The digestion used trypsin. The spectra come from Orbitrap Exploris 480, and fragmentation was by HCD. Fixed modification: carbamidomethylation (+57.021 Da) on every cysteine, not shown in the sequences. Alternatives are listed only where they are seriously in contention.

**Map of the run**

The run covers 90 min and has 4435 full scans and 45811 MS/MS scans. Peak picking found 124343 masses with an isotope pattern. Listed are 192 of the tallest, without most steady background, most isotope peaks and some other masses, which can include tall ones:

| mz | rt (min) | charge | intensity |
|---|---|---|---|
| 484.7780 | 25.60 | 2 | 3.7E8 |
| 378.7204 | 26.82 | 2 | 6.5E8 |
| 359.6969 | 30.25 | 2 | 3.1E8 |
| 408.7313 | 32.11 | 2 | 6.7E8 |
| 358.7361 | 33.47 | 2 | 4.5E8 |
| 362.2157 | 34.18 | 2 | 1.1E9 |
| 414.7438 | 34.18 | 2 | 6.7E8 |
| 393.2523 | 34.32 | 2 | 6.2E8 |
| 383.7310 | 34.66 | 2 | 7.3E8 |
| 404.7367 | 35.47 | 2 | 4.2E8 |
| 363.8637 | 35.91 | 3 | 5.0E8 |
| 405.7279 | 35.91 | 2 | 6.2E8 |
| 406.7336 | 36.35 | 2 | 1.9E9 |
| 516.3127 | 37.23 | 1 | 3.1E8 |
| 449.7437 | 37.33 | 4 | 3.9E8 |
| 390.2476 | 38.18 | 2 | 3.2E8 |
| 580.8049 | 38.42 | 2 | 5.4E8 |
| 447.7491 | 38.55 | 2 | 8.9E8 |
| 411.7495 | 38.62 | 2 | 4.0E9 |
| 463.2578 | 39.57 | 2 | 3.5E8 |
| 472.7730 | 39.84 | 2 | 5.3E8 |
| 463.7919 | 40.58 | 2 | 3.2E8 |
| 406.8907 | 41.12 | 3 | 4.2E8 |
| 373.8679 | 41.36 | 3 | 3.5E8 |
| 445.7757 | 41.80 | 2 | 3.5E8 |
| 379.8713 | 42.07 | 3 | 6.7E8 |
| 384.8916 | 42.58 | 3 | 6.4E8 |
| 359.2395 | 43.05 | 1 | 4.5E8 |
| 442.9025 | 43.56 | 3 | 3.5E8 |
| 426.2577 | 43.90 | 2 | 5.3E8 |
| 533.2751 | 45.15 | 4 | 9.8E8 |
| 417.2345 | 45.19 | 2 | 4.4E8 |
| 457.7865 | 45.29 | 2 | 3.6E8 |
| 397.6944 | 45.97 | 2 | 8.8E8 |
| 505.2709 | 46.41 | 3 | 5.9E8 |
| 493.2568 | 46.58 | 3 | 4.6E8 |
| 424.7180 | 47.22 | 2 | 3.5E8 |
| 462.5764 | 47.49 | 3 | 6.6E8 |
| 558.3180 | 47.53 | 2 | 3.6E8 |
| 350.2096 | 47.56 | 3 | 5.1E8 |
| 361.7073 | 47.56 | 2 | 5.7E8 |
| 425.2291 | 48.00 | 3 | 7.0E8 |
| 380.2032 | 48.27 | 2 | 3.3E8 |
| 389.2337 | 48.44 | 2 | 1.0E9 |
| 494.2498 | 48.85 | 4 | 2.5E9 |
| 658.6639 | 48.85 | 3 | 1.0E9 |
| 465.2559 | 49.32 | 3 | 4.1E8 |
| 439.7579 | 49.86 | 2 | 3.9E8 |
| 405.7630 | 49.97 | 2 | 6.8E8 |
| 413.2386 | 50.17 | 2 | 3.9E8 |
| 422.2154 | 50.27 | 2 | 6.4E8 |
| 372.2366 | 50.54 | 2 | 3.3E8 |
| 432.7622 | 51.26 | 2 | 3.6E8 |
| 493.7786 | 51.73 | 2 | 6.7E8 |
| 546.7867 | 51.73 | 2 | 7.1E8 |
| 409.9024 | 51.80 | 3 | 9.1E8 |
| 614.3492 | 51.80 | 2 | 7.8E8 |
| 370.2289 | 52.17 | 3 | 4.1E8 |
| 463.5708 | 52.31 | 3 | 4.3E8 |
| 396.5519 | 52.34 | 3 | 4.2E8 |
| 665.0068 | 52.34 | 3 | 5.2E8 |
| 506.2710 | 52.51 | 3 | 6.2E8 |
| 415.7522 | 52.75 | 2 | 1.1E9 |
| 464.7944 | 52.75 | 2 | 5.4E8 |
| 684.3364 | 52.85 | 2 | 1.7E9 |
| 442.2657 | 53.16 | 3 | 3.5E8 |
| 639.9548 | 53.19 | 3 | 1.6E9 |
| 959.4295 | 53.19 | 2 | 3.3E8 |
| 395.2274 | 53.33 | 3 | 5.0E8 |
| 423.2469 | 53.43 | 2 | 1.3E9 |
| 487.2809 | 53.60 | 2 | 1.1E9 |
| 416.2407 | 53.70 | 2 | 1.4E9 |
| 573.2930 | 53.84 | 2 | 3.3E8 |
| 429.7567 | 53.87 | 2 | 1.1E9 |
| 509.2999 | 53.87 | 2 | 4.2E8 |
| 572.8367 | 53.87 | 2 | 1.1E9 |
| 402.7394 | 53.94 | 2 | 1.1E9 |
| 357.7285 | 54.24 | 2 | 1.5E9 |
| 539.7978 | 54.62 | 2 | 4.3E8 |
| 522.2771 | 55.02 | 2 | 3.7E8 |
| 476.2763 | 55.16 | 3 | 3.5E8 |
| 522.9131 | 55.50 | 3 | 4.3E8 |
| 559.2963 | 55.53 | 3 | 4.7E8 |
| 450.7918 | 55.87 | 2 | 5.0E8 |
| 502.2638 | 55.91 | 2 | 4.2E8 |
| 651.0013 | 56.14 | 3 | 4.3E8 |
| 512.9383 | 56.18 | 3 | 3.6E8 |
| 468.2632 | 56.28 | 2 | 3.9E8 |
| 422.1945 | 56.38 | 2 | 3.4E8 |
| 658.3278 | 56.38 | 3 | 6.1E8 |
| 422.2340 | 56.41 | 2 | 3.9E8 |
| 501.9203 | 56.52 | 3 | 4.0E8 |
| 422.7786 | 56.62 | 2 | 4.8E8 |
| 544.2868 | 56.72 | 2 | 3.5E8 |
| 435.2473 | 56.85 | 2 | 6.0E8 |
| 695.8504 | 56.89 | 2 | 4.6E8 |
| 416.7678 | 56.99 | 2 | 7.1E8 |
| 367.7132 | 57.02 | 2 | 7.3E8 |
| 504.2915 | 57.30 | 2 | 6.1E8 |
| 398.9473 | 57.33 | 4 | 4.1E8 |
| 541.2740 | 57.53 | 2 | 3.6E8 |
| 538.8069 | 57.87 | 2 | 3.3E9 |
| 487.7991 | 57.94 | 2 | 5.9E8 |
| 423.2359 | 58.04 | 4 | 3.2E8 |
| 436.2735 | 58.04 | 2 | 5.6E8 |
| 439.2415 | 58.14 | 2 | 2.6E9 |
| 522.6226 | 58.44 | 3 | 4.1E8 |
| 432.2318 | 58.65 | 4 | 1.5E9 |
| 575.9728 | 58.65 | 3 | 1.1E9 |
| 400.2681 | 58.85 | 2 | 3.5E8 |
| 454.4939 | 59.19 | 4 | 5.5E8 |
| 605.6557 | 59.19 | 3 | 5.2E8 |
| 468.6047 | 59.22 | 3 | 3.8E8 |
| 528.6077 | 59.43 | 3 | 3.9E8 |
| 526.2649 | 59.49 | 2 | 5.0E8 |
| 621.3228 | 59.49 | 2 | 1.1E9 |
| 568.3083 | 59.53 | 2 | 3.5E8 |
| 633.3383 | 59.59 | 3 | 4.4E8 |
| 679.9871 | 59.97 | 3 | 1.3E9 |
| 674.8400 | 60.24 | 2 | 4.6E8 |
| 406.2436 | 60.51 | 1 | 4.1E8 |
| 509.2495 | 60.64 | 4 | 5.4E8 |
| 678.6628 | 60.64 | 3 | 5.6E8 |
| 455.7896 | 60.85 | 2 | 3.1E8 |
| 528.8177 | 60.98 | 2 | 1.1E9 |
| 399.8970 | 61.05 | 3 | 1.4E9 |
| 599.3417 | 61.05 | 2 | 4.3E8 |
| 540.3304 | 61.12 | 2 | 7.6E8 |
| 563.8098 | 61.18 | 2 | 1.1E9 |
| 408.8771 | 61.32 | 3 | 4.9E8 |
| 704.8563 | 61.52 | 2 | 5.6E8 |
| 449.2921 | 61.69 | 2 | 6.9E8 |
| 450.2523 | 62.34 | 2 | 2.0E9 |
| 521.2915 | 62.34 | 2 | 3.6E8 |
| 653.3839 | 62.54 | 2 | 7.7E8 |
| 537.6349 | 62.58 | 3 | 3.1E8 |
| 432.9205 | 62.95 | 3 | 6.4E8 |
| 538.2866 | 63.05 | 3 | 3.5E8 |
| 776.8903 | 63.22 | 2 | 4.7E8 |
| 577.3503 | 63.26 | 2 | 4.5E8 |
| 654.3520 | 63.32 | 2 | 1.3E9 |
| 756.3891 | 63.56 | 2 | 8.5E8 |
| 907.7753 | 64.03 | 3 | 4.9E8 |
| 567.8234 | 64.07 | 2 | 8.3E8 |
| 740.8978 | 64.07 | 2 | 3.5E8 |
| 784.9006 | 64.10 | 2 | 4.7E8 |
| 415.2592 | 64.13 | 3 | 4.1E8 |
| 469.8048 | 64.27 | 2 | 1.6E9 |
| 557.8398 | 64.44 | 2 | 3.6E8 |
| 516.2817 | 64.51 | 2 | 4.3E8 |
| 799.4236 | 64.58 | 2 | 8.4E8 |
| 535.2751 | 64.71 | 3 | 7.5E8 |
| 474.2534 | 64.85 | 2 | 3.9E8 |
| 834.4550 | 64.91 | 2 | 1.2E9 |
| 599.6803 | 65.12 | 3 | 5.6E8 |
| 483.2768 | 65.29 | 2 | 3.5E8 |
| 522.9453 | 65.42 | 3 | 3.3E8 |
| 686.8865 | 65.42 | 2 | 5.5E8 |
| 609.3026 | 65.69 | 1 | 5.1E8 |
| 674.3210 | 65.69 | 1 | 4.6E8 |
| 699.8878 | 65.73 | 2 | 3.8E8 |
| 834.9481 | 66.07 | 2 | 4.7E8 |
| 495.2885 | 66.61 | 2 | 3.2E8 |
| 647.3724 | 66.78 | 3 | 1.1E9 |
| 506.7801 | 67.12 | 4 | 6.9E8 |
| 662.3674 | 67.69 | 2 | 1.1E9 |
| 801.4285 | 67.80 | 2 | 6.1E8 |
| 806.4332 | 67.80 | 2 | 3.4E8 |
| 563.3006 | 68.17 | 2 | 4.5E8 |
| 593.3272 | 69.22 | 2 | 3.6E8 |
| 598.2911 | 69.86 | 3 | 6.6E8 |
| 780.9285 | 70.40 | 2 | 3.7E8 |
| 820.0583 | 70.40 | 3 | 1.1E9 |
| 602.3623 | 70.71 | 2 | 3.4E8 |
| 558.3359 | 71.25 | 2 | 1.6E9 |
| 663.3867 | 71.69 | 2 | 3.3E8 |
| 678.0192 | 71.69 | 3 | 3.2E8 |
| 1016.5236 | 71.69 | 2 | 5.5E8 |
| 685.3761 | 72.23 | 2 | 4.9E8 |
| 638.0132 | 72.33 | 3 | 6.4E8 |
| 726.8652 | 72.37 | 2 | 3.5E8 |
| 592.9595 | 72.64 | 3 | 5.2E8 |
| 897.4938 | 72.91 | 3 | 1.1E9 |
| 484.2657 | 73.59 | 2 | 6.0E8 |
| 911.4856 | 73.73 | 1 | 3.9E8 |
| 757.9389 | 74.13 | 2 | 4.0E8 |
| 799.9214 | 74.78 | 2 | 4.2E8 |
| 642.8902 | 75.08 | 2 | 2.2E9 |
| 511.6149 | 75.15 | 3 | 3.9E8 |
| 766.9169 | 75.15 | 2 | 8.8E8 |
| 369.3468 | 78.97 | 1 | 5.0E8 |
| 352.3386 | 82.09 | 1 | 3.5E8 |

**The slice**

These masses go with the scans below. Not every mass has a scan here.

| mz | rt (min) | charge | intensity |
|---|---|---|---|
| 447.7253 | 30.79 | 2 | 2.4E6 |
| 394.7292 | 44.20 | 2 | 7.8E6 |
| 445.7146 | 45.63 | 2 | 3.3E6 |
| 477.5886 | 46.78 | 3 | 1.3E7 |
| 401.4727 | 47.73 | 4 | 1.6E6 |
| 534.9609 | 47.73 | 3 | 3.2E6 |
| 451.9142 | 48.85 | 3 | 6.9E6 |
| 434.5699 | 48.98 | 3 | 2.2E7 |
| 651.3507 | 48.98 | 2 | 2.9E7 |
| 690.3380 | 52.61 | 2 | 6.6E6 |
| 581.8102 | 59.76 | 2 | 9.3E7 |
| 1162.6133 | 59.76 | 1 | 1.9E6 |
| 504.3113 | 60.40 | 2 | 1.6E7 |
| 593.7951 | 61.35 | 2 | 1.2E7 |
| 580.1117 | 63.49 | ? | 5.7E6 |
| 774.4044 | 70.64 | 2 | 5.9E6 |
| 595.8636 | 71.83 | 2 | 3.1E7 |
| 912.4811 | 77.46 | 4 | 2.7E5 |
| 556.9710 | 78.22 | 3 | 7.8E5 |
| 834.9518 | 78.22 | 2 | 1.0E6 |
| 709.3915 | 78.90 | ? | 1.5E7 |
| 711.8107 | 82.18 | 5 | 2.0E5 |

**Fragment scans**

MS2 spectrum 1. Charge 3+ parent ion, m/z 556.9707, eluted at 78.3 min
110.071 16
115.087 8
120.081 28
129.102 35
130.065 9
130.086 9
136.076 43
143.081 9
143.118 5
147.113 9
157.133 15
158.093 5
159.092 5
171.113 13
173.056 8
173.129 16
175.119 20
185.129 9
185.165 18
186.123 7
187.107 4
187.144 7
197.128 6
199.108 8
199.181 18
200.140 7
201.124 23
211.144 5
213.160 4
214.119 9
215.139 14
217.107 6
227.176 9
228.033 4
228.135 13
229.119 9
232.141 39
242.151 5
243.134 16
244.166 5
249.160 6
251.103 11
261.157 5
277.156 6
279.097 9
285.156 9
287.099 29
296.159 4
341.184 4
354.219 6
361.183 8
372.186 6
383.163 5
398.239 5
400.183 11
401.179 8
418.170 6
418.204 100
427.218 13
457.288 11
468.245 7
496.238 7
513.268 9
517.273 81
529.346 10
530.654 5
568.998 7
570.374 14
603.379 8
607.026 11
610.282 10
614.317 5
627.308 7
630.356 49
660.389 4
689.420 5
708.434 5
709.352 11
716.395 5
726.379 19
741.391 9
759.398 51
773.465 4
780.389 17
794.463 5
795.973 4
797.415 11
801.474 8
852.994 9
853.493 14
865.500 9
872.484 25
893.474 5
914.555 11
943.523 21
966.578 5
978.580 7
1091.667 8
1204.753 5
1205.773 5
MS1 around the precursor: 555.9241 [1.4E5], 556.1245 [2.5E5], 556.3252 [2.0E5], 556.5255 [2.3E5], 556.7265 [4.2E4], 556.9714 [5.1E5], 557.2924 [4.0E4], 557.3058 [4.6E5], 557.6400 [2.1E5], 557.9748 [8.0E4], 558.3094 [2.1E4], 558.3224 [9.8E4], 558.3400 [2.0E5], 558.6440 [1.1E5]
Matches:
  DGNLLNVAIELVGEGR - confident
Fragment ions: internal VA-CO = 143.118, internal AI-CO = 157.133, y_1-NH3 = 158.093, internal VA = 171.113, b_2 = 173.056, y_1 = 175.119, internal AI = 185.129, internal LV-CO = 185.165, internal NV-CO = 186.123, internal LL-CO = 199.181, internal NL-CO = 200.140, internal LV = 213.160, internal NV = 214.119, internal IE-CO = 215.139, internal LL = 227.176, internal NL = 228.135, y_2 = 232.141, internal IE = 243.134, internal GNL = 285.156, b_3 = 287.099, y_3 = 361.183, a_4 = 372.186, internal GNLL = 398.239, b_4 = 400.183, y_4-NH3 = 401.179, y_4 = 418.204, b_5-NH3 = 496.238, b_5 = 513.268, y_5 = 517.273, b_6-NH3 = 610.282, b_6 = 627.308, y_6 = 630.356, b_7-NH3 = 709.352, b_7 = 726.379, y_7-H2O = 741.391, y_7 = 759.398, b_8-NH3 = 780.389, b_8 = 797.415, y_8 = 872.484, b_9-NH3 = 893.474, y_9 = 943.523
Looks chimeric with: AALPTIDYLIDEGAKIILASHLGRPK [z=5] - b_2 = 143.081, y_1 = 147.113, y_2 = 244.166, y_4 = 457.288, y_5 = 570.374, y_7 = 794.463, y_8 = 865.500, y_9 = 978.580, y_10 = 1091.667, y_11 = 1204.753

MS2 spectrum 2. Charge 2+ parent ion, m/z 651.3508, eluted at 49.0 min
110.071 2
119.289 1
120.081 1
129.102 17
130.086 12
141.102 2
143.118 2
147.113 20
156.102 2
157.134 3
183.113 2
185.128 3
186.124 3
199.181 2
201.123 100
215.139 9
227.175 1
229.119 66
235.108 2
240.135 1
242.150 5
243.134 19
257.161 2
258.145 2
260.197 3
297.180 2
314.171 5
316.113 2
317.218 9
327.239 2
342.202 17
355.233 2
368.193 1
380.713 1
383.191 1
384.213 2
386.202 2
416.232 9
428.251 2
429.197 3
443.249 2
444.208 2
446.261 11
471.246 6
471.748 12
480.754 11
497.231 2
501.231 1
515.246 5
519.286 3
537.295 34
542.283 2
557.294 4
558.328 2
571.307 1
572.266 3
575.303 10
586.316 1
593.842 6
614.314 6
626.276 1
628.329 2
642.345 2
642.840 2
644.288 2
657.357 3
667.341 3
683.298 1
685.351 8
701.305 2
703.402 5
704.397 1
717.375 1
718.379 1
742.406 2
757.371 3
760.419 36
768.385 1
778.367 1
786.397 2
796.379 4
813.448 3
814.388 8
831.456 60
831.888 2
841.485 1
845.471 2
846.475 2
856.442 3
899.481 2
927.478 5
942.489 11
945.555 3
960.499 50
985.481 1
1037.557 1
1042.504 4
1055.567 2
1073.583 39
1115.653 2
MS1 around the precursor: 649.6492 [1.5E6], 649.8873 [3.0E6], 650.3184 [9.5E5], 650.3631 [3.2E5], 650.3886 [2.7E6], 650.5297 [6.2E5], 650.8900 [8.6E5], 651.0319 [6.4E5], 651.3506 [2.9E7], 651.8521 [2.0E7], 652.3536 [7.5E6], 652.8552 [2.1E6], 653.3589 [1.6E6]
Matches:
  DILEAGKEEGIK - confident
Fragment ions: y_1-H2O = 129.102, y_1-NH3 = 130.086, y_1 = 147.113, internal GK = 186.124, internal IL-CO = 199.181, a_2 = 201.123, internal LE-CO = 215.139, internal IL = 227.175, b_2 = 229.119, internal KE-H2O = 240.135, internal LE = 243.134, internal AGK = 257.161, internal KE = 258.145, y_2 = 260.197, internal LEA = 314.171, internal EEG = 316.113, y_3 = 317.218, b_3 = 342.202, y_7++ = 380.713, internal EAGK = 386.202, y_8++ = 416.232, y_4-H2O = 428.251, internal EEGI = 429.197, a_4 = 443.249, internal GKEE = 444.208, y_4 = 446.261, b_4 = 471.246, y_9-H2O++ = 471.748, y_9++ = 480.754, y_10++ = 537.295, b_5 = 542.283, y_5-H2O = 557.294, y_5 = 575.303, y_11++ = 593.842, parent-H2O++ = 642.345, parent-NH3++ = 642.840, y_6 = 703.402, y_7-H2O = 742.406, y_7 = 760.419, y_8-H2O = 813.448, y_8 = 831.456, b_8 = 856.442, y_9-H2O = 942.489, y_9 = 960.499, b_9 = 985.481, b_10 = 1042.504, y_10-H2O = 1055.567, y_10 = 1073.583

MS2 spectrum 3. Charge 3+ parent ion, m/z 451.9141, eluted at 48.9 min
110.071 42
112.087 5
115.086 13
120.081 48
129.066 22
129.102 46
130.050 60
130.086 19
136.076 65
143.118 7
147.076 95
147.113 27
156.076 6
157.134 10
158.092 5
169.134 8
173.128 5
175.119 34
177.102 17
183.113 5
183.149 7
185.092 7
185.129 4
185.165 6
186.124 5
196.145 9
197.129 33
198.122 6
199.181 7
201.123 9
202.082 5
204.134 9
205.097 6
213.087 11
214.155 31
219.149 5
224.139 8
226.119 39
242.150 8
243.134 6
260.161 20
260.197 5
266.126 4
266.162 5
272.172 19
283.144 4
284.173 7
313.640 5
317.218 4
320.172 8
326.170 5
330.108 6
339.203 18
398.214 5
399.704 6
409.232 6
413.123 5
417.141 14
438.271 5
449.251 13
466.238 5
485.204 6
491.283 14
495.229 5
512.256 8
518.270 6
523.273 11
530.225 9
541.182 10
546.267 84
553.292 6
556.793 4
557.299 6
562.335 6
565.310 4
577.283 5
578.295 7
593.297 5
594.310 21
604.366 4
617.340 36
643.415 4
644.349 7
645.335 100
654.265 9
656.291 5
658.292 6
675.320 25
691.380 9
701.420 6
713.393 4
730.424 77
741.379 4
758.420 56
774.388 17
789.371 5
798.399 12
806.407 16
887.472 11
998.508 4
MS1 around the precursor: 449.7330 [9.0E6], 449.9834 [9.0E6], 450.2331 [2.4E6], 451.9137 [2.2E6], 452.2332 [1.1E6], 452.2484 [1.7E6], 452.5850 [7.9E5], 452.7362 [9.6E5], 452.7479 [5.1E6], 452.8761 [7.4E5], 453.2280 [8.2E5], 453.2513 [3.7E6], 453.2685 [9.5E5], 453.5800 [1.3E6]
Matches:
  QIPQIVYNNHK - confident
Fragment ions: imm. H = 110.071, y_1-H2O = 129.102, y_1-NH3 = 130.086, imm. Y = 136.076, y_1 = 147.113, a_2 = 214.155, b_2-H2O = 224.139, b_2 = 242.150, y_2-H2O = 266.162, y_2 = 284.173, b_3 = 339.203, y_3 = 398.214, internal PQIV = 438.271, b_4-H2O = 449.251, y_4-NH3 = 495.229, y_4 = 512.256, y_9++ = 556.793, b_5-H2O = 562.335, y_5-NH3 = 658.292, y_5 = 675.320, y_6 = 774.388, y_7 = 887.472, y_8-NH3 = 998.508

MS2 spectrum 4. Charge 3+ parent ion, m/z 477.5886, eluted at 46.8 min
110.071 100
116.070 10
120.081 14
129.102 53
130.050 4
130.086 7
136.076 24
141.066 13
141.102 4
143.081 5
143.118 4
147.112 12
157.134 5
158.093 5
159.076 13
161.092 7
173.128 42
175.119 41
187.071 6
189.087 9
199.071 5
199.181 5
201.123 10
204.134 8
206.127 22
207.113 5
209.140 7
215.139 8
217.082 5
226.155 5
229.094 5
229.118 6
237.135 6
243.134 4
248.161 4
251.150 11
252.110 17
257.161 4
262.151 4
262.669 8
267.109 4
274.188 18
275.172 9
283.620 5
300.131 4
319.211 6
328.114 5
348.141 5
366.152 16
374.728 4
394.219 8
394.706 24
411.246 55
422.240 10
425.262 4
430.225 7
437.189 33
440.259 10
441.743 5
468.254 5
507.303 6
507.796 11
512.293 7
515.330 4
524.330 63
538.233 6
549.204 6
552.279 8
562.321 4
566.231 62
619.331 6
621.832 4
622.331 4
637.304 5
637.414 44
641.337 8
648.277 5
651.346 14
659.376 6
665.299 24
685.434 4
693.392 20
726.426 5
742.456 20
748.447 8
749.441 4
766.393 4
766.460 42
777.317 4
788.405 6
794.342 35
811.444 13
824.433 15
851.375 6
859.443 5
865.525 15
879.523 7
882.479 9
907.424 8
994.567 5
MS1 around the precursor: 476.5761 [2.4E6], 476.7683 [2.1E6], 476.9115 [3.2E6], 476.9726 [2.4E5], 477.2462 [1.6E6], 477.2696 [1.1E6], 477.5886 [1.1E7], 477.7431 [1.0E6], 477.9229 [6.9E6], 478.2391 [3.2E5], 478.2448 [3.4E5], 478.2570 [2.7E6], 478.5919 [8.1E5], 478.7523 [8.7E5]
Matches:
  HNNAEVEIIHVR - confident
Fragment ions: imm. H = 110.071, y_1-NH3 = 158.093, y_1 = 175.119, internal EV-CO = 201.123, y_3++ = 206.127, internal HV-CO = 209.140, internal EI-CO = 215.139, internal NN = 229.094, internal EV = 229.118, internal HV = 237.135, internal EI = 243.134, internal IH = 251.150, b_2 = 252.110, y_2-NH3 = 257.161, y_4++ = 262.669, y_2 = 274.188, b_5++ = 283.620, internal NNA = 300.131, y_5++ = 319.211, b_3-H2O = 348.141, b_3 = 366.152, y_6-H2O++ = 374.728, y_3-NH3 = 394.219, y_3 = 411.246, b_4 = 437.189, y_4-NH3 = 507.303, y_4 = 524.330, a_5 = 538.233, b_5-NH3 = 549.204, b_5 = 566.231, a_6 = 637.304, y_5 = 637.414, b_6-NH3 = 648.277, b_6 = 665.299, y_6-H2O = 748.447, y_6 = 766.460, b_7-NH3 = 777.317, b_7 = 794.342, y_7 = 865.525, b_8 = 907.424, y_8 = 994.567

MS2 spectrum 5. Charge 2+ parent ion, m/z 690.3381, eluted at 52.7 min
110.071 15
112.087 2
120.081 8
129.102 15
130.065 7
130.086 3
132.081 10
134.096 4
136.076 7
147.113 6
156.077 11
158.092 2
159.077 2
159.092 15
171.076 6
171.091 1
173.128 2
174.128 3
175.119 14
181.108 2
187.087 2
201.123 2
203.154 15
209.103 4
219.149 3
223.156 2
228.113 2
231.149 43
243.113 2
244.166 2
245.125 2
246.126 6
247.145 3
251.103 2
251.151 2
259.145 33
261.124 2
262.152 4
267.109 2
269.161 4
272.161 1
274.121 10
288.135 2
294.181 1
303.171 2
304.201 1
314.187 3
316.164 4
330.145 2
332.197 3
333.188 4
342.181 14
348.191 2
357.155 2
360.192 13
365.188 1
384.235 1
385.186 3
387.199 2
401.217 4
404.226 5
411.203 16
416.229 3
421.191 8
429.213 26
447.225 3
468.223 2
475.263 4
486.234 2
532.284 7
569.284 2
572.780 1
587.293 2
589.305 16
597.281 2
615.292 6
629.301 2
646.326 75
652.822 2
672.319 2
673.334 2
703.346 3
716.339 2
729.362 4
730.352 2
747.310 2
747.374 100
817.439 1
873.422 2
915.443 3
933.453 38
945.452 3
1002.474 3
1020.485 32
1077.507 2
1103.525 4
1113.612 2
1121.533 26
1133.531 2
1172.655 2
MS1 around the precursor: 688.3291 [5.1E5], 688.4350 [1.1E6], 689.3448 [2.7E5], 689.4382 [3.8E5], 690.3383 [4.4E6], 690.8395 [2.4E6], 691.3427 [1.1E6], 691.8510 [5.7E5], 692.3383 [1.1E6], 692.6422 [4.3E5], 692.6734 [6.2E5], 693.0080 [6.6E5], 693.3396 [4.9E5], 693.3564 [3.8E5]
Matches: no peptide assigned

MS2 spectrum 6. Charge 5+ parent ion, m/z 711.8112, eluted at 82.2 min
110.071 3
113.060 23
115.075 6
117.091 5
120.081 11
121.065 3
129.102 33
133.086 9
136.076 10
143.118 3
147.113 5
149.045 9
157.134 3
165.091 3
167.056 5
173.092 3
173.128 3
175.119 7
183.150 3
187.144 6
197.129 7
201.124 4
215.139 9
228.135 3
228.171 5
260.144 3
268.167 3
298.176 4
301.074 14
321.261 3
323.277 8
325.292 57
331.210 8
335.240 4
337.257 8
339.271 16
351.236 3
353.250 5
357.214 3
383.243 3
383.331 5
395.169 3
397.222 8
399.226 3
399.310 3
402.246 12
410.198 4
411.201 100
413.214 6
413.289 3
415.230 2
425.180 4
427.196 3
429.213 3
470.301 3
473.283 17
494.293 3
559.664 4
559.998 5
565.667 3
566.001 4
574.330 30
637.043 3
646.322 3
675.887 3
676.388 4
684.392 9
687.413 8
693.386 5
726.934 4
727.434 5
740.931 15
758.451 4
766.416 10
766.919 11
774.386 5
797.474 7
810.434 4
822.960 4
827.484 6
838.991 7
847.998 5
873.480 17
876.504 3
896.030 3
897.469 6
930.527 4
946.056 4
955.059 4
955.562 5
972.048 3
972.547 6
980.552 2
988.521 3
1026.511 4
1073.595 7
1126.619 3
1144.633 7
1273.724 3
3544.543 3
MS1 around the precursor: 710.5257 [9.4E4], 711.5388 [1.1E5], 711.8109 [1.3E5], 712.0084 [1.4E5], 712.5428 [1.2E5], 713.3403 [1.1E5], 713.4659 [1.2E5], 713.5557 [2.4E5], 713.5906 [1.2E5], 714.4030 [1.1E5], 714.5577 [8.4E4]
Matches:
  VKEIKPQIVGMSGLLTLTLGAMKATVDALTAAGVR isolated at M+2 - confident
Fragment ions: y_1 = 175.119, internal AGV = 228.135, b_2 = 228.171, y_3 = 331.210, b_3 = 357.214, internal VDAL = 399.226, y_4 = 402.246, b_4 = 470.301, y_5 = 473.283, b_14+++ = 494.293, b_16+++ = 565.667, b_16+++ iso1 = 566.001, y_6 = 574.330, b_18+++ = 637.043, b_13++ = 684.392, y_7 = 687.413, y_14-H2O++ = 693.386, b_14++ = 740.931, y_8 = 758.451, y_16++ = 766.416, y_16++ iso1 = 766.919, b_15++ = 797.474, y_17++ = 822.960, b_24+++ = 827.484, b_16-H2O++ = 838.991, b_16++ = 847.998, y_9 = 873.480, b_17-NH3++ = 896.030, b_18-H2O++ = 946.056, b_18++ = 955.059, b_18++ iso1 = 955.562, y_20-NH3++ = 972.048, y_10 = 972.547, y_20++ = 980.552, y_11 = 1073.595, y_12-H2O = 1126.619, y_12 = 1144.633

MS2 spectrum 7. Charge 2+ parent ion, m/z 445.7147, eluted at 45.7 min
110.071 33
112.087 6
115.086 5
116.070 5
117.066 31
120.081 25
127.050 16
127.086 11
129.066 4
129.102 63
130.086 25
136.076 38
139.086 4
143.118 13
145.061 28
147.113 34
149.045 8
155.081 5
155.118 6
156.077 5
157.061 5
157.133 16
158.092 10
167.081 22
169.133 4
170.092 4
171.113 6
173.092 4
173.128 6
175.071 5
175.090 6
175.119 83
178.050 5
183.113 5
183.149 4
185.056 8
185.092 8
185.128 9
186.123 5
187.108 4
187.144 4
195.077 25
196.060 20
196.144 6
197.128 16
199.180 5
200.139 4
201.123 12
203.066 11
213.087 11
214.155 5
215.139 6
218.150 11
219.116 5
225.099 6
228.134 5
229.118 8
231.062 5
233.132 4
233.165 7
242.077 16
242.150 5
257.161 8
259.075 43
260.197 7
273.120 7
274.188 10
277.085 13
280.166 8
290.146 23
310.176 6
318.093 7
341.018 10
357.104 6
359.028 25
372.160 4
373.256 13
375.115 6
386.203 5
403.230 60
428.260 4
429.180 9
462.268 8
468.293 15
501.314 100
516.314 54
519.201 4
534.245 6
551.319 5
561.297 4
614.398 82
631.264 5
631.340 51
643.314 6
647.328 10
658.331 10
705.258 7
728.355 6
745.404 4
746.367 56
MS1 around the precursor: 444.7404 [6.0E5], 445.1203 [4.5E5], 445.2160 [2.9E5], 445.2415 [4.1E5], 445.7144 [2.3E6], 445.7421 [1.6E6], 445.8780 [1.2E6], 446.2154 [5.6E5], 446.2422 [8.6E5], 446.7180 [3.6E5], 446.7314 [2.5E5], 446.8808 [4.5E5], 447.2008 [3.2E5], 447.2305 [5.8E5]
Matches:
  GSDDLLDR - confident
Fragment ions: imm. R-NH3 = 112.087, a_2 = 117.066, b_2-H2O = 127.050, b_2 = 145.061, y_1-NH3 = 158.092, y_1 = 175.119, b_3-H2O = 242.077, y_2-NH3 = 273.120, y_2 = 290.146, internal SDD = 318.093, b_4-H2O = 357.104, b_4 = 375.115, y_3-NH3 = 386.203, y_3 = 403.230, y_4 = 516.314, y_5 = 631.340, y_6-H2O = 728.355, y_6 = 746.367

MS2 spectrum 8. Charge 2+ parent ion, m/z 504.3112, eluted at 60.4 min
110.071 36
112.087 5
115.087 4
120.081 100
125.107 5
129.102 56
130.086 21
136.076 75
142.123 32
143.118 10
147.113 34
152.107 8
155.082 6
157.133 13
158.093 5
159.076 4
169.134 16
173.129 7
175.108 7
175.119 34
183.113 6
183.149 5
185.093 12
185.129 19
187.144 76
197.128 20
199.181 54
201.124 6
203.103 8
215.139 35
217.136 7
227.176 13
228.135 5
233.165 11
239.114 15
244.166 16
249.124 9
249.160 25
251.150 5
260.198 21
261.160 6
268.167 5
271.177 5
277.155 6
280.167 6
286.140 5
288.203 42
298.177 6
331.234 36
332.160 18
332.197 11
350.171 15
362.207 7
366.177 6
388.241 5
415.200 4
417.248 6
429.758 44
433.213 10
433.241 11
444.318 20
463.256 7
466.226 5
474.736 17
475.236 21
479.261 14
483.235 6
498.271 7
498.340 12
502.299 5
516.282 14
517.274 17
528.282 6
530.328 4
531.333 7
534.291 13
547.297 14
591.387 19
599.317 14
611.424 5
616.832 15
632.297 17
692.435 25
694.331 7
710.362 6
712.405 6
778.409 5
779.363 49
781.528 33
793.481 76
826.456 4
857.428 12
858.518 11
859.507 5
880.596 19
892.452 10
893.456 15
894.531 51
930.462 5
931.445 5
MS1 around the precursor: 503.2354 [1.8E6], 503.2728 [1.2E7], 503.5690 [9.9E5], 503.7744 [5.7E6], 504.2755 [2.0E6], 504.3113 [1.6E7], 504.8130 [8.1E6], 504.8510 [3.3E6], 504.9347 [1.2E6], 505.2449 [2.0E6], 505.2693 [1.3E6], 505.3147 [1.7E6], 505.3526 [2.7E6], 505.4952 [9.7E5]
Matches:
  ITTTFIALK - confident
Fragment ions: imm. F = 120.081, y_1-H2O = 129.102, y_1-NH3 = 130.086, y_1 = 147.113, a_2 = 187.144, b_2-H2O = 197.128, b_2 = 215.139, y_2 = 260.198, b_3-H2O = 298.177, y_3 = 331.234, internal TTF-H2O = 332.160, internal FIA = 332.197, internal TTF = 350.171, internal TFI = 362.207, y_7-H2O++ = 388.241, internal TFIA = 433.241, y_4 = 444.318, internal TTFI = 463.256, y_5 = 591.387, y_6 = 692.435, y_7 = 793.481, y_8 = 894.531

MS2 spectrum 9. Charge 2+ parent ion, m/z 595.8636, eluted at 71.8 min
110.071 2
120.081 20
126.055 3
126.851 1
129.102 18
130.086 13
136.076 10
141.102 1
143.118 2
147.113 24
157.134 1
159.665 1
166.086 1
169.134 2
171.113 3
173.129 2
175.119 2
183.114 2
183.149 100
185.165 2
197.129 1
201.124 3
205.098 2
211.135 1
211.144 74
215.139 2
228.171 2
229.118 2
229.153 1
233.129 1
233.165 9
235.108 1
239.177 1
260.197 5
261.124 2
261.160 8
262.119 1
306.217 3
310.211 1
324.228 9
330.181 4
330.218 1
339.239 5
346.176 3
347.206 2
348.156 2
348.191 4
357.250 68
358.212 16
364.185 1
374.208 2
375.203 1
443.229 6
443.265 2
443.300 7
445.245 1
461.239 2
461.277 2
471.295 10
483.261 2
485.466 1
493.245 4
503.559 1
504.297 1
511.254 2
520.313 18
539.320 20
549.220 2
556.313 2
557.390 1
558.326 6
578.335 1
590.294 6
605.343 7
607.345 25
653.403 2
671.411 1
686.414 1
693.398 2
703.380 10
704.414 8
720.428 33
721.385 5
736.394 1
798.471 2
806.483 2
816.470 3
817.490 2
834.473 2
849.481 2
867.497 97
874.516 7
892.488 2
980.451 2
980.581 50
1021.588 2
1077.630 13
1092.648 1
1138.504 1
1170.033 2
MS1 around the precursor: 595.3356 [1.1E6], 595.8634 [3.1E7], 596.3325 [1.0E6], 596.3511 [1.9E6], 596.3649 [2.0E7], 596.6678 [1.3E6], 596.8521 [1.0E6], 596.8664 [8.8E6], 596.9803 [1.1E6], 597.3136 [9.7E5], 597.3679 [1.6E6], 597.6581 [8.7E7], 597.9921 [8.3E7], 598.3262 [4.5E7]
Matches:
  LPLFLSYPIK - confident
Fragment ions: imm. F = 120.081, y_1-H2O = 129.102, y_1-NH3 = 130.086, imm. Y = 136.076, y_1 = 147.113, internal LS-CO = 173.129, internal LS-H2O = 183.114, a_2 = 183.149, internal LS = 201.124, b_2 = 211.144, internal YP-CO = 233.129, internal LF-CO = 233.165, y_2 = 260.197, internal YP = 261.124, internal LF = 261.160, b_3-H2O = 306.217, b_3 = 324.228, internal FLS-H2O = 330.181, y_3-H2O = 339.239, internal LSY-H2O = 346.176, internal SYP = 348.156, internal FLS = 348.191, y_3 = 357.250, internal PLF = 358.212, internal LSY = 364.185, internal YPI = 374.208, a_4 = 443.300, internal LSYP = 461.239, internal LFLS = 461.277, b_4 = 471.295, internal FLSY = 511.254, y_4 = 520.313, y_9++ = 539.320, internal PLFLS = 558.326, y_5 = 607.345, b_6-H2O = 653.403, b_6 = 671.411, y_6 = 720.428, a_7 = 806.483, b_7-H2O = 816.470, b_7 = 834.473, y_7-H2O = 849.481, y_7 = 867.497, y_8 = 980.581, y_9 = 1077.630
Looks chimeric with: IGFGLVTVMVR [z=2] - b_2 = 171.113, y_1 = 175.119, b_4 = 375.203, y_4 = 504.297, y_5 = 605.343, y_6 = 704.414, y_7 = 817.490, y_8 = 874.516, y_9 = 1021.588

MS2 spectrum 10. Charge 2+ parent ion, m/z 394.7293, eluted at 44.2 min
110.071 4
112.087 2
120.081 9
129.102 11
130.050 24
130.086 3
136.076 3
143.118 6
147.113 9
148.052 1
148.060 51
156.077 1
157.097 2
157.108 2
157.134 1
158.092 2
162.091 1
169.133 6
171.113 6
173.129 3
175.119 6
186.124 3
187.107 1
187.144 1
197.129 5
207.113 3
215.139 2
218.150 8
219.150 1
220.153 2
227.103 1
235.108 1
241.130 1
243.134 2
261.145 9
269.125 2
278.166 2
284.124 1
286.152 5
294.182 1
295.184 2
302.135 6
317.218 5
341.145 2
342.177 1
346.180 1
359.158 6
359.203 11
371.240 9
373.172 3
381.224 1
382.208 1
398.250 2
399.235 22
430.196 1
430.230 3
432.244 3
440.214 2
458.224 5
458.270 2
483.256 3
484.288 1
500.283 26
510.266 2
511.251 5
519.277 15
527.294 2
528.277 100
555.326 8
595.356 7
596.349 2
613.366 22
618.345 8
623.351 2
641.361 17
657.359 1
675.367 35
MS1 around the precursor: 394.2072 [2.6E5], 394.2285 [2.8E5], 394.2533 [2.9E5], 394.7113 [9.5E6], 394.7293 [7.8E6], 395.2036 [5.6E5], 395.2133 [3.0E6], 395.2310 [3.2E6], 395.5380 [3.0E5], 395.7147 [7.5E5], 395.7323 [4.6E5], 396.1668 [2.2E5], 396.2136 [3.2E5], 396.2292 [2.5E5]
Matches:
  LGVSDVAK - confident
Fragment ions: y_1-H2O = 129.102, y_1-NH3 = 130.086, a_2 = 143.118, y_1 = 147.113, b_2 = 171.113, y_2 = 218.150, y_3 = 317.218, y_4 = 432.244, y_5 = 519.277, y_6 = 618.345, y_7-H2O = 657.359, y_7 = 675.367

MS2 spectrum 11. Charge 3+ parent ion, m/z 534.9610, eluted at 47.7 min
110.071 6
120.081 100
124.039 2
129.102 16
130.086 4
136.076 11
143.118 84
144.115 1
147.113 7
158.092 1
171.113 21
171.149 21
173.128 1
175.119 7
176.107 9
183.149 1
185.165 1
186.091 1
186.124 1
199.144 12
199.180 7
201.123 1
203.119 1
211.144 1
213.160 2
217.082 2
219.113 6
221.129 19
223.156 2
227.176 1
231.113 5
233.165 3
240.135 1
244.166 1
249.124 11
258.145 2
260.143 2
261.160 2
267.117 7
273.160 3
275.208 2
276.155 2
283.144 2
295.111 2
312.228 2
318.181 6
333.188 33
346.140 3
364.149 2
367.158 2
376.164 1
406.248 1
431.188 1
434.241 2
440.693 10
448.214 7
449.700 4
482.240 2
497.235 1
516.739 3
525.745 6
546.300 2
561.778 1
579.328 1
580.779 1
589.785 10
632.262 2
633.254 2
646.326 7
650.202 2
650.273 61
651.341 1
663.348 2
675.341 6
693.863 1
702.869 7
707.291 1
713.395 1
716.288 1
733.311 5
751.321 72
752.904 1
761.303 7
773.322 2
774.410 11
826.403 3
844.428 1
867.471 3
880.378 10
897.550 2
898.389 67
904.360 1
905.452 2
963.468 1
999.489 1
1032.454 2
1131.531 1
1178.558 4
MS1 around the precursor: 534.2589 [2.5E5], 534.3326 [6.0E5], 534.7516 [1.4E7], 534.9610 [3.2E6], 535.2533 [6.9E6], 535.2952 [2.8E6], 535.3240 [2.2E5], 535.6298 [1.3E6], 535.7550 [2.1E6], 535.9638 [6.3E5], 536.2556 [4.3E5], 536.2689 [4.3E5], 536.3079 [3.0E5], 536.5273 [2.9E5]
Matches:
  VVLIGGTHYAGEMKK - probable
Fragment ions: imm. H = 110.071, y_1-H2O = 129.102, y_1-NH3 = 130.086, imm. Y = 136.076, y_1 = 147.113, a_2 = 171.149, b_2 = 199.144, y_2 = 275.208, b_3 = 312.228, y_3 = 406.248, y_8++ = 482.240, y_11-H2O++ = 580.779, y_11++ = 589.785, y_12++ = 646.326, y_6 = 663.348, y_13-H2O++ = 693.863, y_13++ = 702.869, y_8 = 963.468, y_11 = 1178.558

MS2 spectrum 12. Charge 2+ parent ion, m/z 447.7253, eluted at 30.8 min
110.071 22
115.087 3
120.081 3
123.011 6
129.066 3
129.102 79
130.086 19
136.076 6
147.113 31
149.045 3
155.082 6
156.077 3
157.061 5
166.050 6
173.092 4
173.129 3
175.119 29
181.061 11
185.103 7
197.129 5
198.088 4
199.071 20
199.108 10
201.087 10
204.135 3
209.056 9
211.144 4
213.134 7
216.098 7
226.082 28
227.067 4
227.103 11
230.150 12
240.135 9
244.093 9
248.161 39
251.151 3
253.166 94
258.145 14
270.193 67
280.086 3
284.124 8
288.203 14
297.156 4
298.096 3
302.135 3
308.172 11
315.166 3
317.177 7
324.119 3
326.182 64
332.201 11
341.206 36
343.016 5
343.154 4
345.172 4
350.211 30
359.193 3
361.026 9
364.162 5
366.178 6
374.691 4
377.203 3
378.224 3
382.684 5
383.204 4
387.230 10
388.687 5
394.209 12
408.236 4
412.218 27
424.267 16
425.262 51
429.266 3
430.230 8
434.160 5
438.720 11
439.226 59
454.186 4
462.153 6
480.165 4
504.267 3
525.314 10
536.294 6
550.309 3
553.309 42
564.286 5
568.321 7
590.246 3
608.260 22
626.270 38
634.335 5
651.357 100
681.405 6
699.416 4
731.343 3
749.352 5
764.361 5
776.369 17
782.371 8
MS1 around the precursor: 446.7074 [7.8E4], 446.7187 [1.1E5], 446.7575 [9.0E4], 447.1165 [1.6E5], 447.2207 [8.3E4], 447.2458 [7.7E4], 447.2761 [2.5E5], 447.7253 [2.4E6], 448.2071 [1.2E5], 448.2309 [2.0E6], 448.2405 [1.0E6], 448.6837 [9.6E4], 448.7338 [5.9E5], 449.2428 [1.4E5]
Matches:
  ENPEHLR - probable
Fragment ions: imm. H = 110.071, y_1 = 175.119, a_2 = 216.098, b_2-H2O = 226.082, b_2-NH3 = 227.067, b_2 = 244.093, y_2-H2O = 270.193, y_2 = 288.203, y_5-H2O++ = 317.177, b_3-NH3 = 324.119, y_5++ = 326.182, internal PEH = 364.162, y_6-NH3++ = 374.691, y_6++ = 383.204, y_3-NH3 = 408.236, y_3 = 425.262, parent-H2O++ = 438.720, y_4-H2O = 536.294, y_5-NH3 = 634.335, y_5 = 651.357

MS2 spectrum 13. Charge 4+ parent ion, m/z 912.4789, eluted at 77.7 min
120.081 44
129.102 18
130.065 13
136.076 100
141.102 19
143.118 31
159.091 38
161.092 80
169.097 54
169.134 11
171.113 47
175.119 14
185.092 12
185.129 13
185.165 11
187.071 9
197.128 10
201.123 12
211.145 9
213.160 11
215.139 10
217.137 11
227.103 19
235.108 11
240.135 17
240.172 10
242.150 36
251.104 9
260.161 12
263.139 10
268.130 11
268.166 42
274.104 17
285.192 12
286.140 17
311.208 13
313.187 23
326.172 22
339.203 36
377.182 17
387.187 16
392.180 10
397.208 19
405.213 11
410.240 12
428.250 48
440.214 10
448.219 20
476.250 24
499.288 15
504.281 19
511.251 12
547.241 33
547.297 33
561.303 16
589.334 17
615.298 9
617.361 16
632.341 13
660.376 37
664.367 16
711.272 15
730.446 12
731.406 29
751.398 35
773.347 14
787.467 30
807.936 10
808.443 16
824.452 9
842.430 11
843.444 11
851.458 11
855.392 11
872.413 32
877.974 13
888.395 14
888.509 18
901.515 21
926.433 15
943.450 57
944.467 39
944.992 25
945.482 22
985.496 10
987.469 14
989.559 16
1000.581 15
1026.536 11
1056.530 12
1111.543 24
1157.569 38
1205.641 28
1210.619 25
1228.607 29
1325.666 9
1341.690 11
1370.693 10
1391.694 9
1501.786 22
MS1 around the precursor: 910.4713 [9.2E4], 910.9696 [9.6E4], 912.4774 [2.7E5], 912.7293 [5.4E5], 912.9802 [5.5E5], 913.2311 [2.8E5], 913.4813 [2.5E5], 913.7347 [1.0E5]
Matches:
  VAAAYAIAGIVKDEELSADYIIPSTFNPEVAPAVAA - confident
Fragment ions: imm. F = 120.081, imm. Y = 136.076, a_2 = 143.118, y_2 = 161.092, b_2 = 171.113, internal APA = 240.135, b_3 = 242.150, y_3 = 260.161, internal PST-H2O = 268.130, internal VAP = 268.166, internal SAD = 274.104, a_4 = 285.192, internal PST = 286.140, b_4 = 313.187, internal PEV = 326.172, internal VAPA = 339.203, internal AAAY = 377.182, internal LSAD = 387.187, internal DYI = 392.180, internal PEVA = 397.208, y_5 = 428.250, internal NPEV = 440.214, b_5 = 476.250, y_6 = 499.288, b_7 = 660.376, b_8 = 731.406, b_15++ = 751.398, b_16++ = 807.936, b_16++ iso1 = 808.443, y_9 = 824.452, b_17++ = 851.458, b_18-H2O++ = 877.974, b_10 = 901.515, b_11 = 1000.581, y_14 = 1370.693, b_15 = 1501.786

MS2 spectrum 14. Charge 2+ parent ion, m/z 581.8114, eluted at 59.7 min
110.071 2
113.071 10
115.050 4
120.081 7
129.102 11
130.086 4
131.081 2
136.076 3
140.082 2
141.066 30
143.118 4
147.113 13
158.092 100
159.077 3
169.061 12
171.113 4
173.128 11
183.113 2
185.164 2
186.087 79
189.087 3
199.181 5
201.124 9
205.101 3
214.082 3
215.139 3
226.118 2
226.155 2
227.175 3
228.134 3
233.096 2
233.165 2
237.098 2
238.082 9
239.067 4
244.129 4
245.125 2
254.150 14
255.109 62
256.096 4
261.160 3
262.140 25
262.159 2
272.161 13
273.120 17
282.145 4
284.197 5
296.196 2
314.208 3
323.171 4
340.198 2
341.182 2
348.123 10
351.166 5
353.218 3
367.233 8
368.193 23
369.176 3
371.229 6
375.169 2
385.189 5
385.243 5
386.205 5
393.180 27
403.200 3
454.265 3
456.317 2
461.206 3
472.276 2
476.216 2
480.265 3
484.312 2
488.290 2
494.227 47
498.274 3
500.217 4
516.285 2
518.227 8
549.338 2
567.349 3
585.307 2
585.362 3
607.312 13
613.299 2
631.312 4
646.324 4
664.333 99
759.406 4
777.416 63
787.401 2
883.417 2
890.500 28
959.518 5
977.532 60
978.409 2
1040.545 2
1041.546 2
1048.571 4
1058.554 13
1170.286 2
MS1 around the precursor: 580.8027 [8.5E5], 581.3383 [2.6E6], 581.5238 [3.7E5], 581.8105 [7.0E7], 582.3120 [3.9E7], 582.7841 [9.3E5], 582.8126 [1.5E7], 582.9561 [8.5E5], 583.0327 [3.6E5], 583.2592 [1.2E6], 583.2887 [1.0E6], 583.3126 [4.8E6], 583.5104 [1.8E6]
Matches:
  NASLIGLTMDK - confident
Fragment ions: y_1-H2O = 129.102, y_1-NH3 = 130.086, internal AS-CO = 131.081, internal AS-H2O = 141.066, internal IG-CO = 143.118, y_1 = 147.113, a_2 = 158.092, internal AS = 159.077, b_2-NH3 = 169.061, internal IG = 171.113, internal SL-CO = 173.128, internal SL-H2O = 183.113, b_2 = 186.087, internal LI-CO = 199.181, internal SL = 201.124, internal TM-CO = 205.101, internal LT = 215.139, internal LI = 227.175, internal TM = 233.096, y_2-H2O = 244.129, a_3 = 245.125, internal ASL-H2O = 254.150, b_3-H2O = 255.109, b_3-NH3 = 256.096, y_2 = 262.140, internal ASL = 272.161, b_3 = 273.120, internal LIG = 284.197, internal SLI-H2O = 296.196, internal SLI = 314.208, internal TMD = 348.123, b_4-H2O = 368.193, b_4-NH3 = 369.176, internal SLIG = 371.229, y_3-H2O = 375.169, internal ASLI = 385.243, b_4 = 386.205, y_3 = 393.180, internal GLTM = 403.200, internal LTMD = 461.206, y_4-H2O = 476.216, y_9-H2O++ = 480.265, y_4 = 494.227, y_5 = 607.312, y_6-H2O = 646.324, y_6 = 664.333, y_7-H2O = 759.406, y_7 = 777.416, y_8 = 890.500, y_9-H2O = 959.518, y_9 = 977.532, y_10 = 1048.571

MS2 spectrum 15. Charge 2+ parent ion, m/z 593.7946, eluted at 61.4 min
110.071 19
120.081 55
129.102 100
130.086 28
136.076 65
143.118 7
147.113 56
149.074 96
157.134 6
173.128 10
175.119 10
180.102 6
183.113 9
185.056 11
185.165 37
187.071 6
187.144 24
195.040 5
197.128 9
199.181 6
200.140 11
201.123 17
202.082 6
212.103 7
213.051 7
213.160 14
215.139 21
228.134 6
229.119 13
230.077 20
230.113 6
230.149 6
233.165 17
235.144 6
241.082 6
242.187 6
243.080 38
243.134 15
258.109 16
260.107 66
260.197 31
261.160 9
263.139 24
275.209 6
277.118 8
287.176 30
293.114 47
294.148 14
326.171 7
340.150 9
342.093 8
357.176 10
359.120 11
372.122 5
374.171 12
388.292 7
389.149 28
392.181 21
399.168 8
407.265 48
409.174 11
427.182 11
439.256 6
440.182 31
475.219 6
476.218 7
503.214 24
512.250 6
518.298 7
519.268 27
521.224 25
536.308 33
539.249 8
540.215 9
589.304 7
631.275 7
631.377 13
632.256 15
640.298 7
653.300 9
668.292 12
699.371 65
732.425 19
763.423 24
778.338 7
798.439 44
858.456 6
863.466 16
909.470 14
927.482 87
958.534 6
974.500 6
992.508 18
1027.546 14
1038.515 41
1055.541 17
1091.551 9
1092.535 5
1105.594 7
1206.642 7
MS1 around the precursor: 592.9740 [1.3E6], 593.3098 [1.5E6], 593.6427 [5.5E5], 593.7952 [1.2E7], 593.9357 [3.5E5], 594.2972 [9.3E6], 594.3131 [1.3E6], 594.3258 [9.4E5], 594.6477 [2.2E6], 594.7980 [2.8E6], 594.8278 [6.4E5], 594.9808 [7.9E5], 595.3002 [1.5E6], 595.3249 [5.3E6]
Matches:
  MQEVYEFLK - confident
Fragment ions: imm. F = 120.081, y_1-H2O = 129.102, y_1-NH3 = 130.086, imm. Y = 136.076, y_1 = 147.113, y_2-H2O = 242.187, b_2-NH3 = 243.080, b_2 = 260.107, y_2 = 260.197, internal QEV = 357.176, b_3-NH3 = 372.122, internal EVY-H2O = 374.171, b_3 = 389.149, internal EVY = 392.181, y_3 = 407.265, internal YEF = 440.182, y_4-H2O = 518.298, y_8-H2O++ = 519.268, internal EVYE = 521.224, y_4 = 536.308, internal VYEF = 539.249, y_5 = 699.371, y_6 = 798.439, y_7-H2O = 909.470, y_7 = 927.482, y_8-NH3 = 1038.515, y_8 = 1055.541
Looks chimeric with: VLEGYKPDLIIMDM[Oxidation]K [z=3] - b_2 = 213.160, y_2 = 294.148, y_3 = 409.174, y_4 = 540.215, y_5 = 653.300, y_9 = 1091.551

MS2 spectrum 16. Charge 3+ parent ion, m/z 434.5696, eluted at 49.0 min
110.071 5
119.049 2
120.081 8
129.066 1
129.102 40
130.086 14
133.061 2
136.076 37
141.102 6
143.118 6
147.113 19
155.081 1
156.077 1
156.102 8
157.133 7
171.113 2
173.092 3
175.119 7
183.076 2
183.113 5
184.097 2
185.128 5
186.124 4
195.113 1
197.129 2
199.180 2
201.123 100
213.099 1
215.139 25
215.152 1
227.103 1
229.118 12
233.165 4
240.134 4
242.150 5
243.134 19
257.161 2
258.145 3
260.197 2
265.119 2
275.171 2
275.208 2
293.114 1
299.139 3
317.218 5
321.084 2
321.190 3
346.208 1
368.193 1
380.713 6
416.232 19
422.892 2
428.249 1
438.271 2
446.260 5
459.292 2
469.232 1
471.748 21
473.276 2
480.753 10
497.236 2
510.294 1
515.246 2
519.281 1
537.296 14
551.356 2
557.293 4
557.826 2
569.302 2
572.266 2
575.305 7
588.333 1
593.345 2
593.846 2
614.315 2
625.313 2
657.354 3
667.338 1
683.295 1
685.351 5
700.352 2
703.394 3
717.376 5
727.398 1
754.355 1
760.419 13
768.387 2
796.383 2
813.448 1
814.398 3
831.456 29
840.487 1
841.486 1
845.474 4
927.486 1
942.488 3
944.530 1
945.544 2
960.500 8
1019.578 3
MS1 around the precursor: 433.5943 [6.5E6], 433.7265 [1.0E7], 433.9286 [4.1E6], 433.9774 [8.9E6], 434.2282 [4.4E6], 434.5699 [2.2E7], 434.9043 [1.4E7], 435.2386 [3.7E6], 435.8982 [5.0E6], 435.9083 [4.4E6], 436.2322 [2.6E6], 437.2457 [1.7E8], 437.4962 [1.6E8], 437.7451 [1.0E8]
The same neutral mass as scan 2, in a different charge state and at about the same time. Shared peaks include that scan's y_6, y_7, y_7++, y_8, y_8++, y_9, y_9++ and y_10++.
Matches:
  DILEAGKEEGIK - confident
Fragment ions: internal AG = 129.066, y_1-H2O = 129.102, y_1-NH3 = 130.086, internal GI-CO = 143.118, y_1 = 147.113, internal GI = 171.113, internal GK = 186.124, a_2 = 201.123, internal LE-CO = 215.139, b_2 = 229.118, internal KE-H2O = 240.134, internal LE = 243.134, internal AGK = 257.161, internal KE = 258.145, y_2 = 260.197, y_3 = 317.218, y_7++ = 380.713, y_8++ = 416.232, y_4-H2O = 428.249, y_4 = 446.260, y_9-H2O++ = 471.748, y_9++ = 480.753, y_10++ = 537.296, y_5-H2O = 557.293, y_5 = 575.305, y_6 = 703.394, b_7 = 727.398, y_7 = 760.419, y_8-H2O = 813.448, y_8 = 831.456, y_9-H2O = 942.488, y_9 = 960.500

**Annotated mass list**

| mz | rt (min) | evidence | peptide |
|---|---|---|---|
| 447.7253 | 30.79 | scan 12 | ENPEHLR |
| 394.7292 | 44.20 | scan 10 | LGVSDVAK |
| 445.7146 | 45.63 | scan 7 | GSDDLLDR |
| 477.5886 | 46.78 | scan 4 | HNNAEVEIIHVR |
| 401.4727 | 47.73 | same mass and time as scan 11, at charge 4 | VVLIGGTHYAGEMKK |
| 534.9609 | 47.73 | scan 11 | VVLIGGTHYAGEMKK |
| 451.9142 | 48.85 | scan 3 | QIPQIVYNNHK |
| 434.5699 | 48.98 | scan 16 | DILEAGKEEGIK |
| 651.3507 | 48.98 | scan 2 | DILEAGKEEGIK |
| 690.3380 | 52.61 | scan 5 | unknown |
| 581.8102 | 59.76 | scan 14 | NASLIGLTMDK |
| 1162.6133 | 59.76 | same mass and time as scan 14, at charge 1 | NASLIGLTMDK |
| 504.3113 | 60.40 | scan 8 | ITTTFIALK |
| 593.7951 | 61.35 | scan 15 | MQEVYEFLK |
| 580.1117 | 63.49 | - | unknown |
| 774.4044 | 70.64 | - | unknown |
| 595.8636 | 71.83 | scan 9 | LPLFLSYPIK |
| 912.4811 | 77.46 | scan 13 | VAAAYAIAGIVKDEELSADYIIPSTFNPEVAPAVAA |
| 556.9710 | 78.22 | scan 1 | DGNLLNVAIELVGEGR |
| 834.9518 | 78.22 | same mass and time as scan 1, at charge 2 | DGNLLNVAIELVGEGR |
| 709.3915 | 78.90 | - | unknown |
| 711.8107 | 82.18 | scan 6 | VKEIKPQIVGMSGLLTLTLGAMKATVDALTAAGVR isolated at M+2 |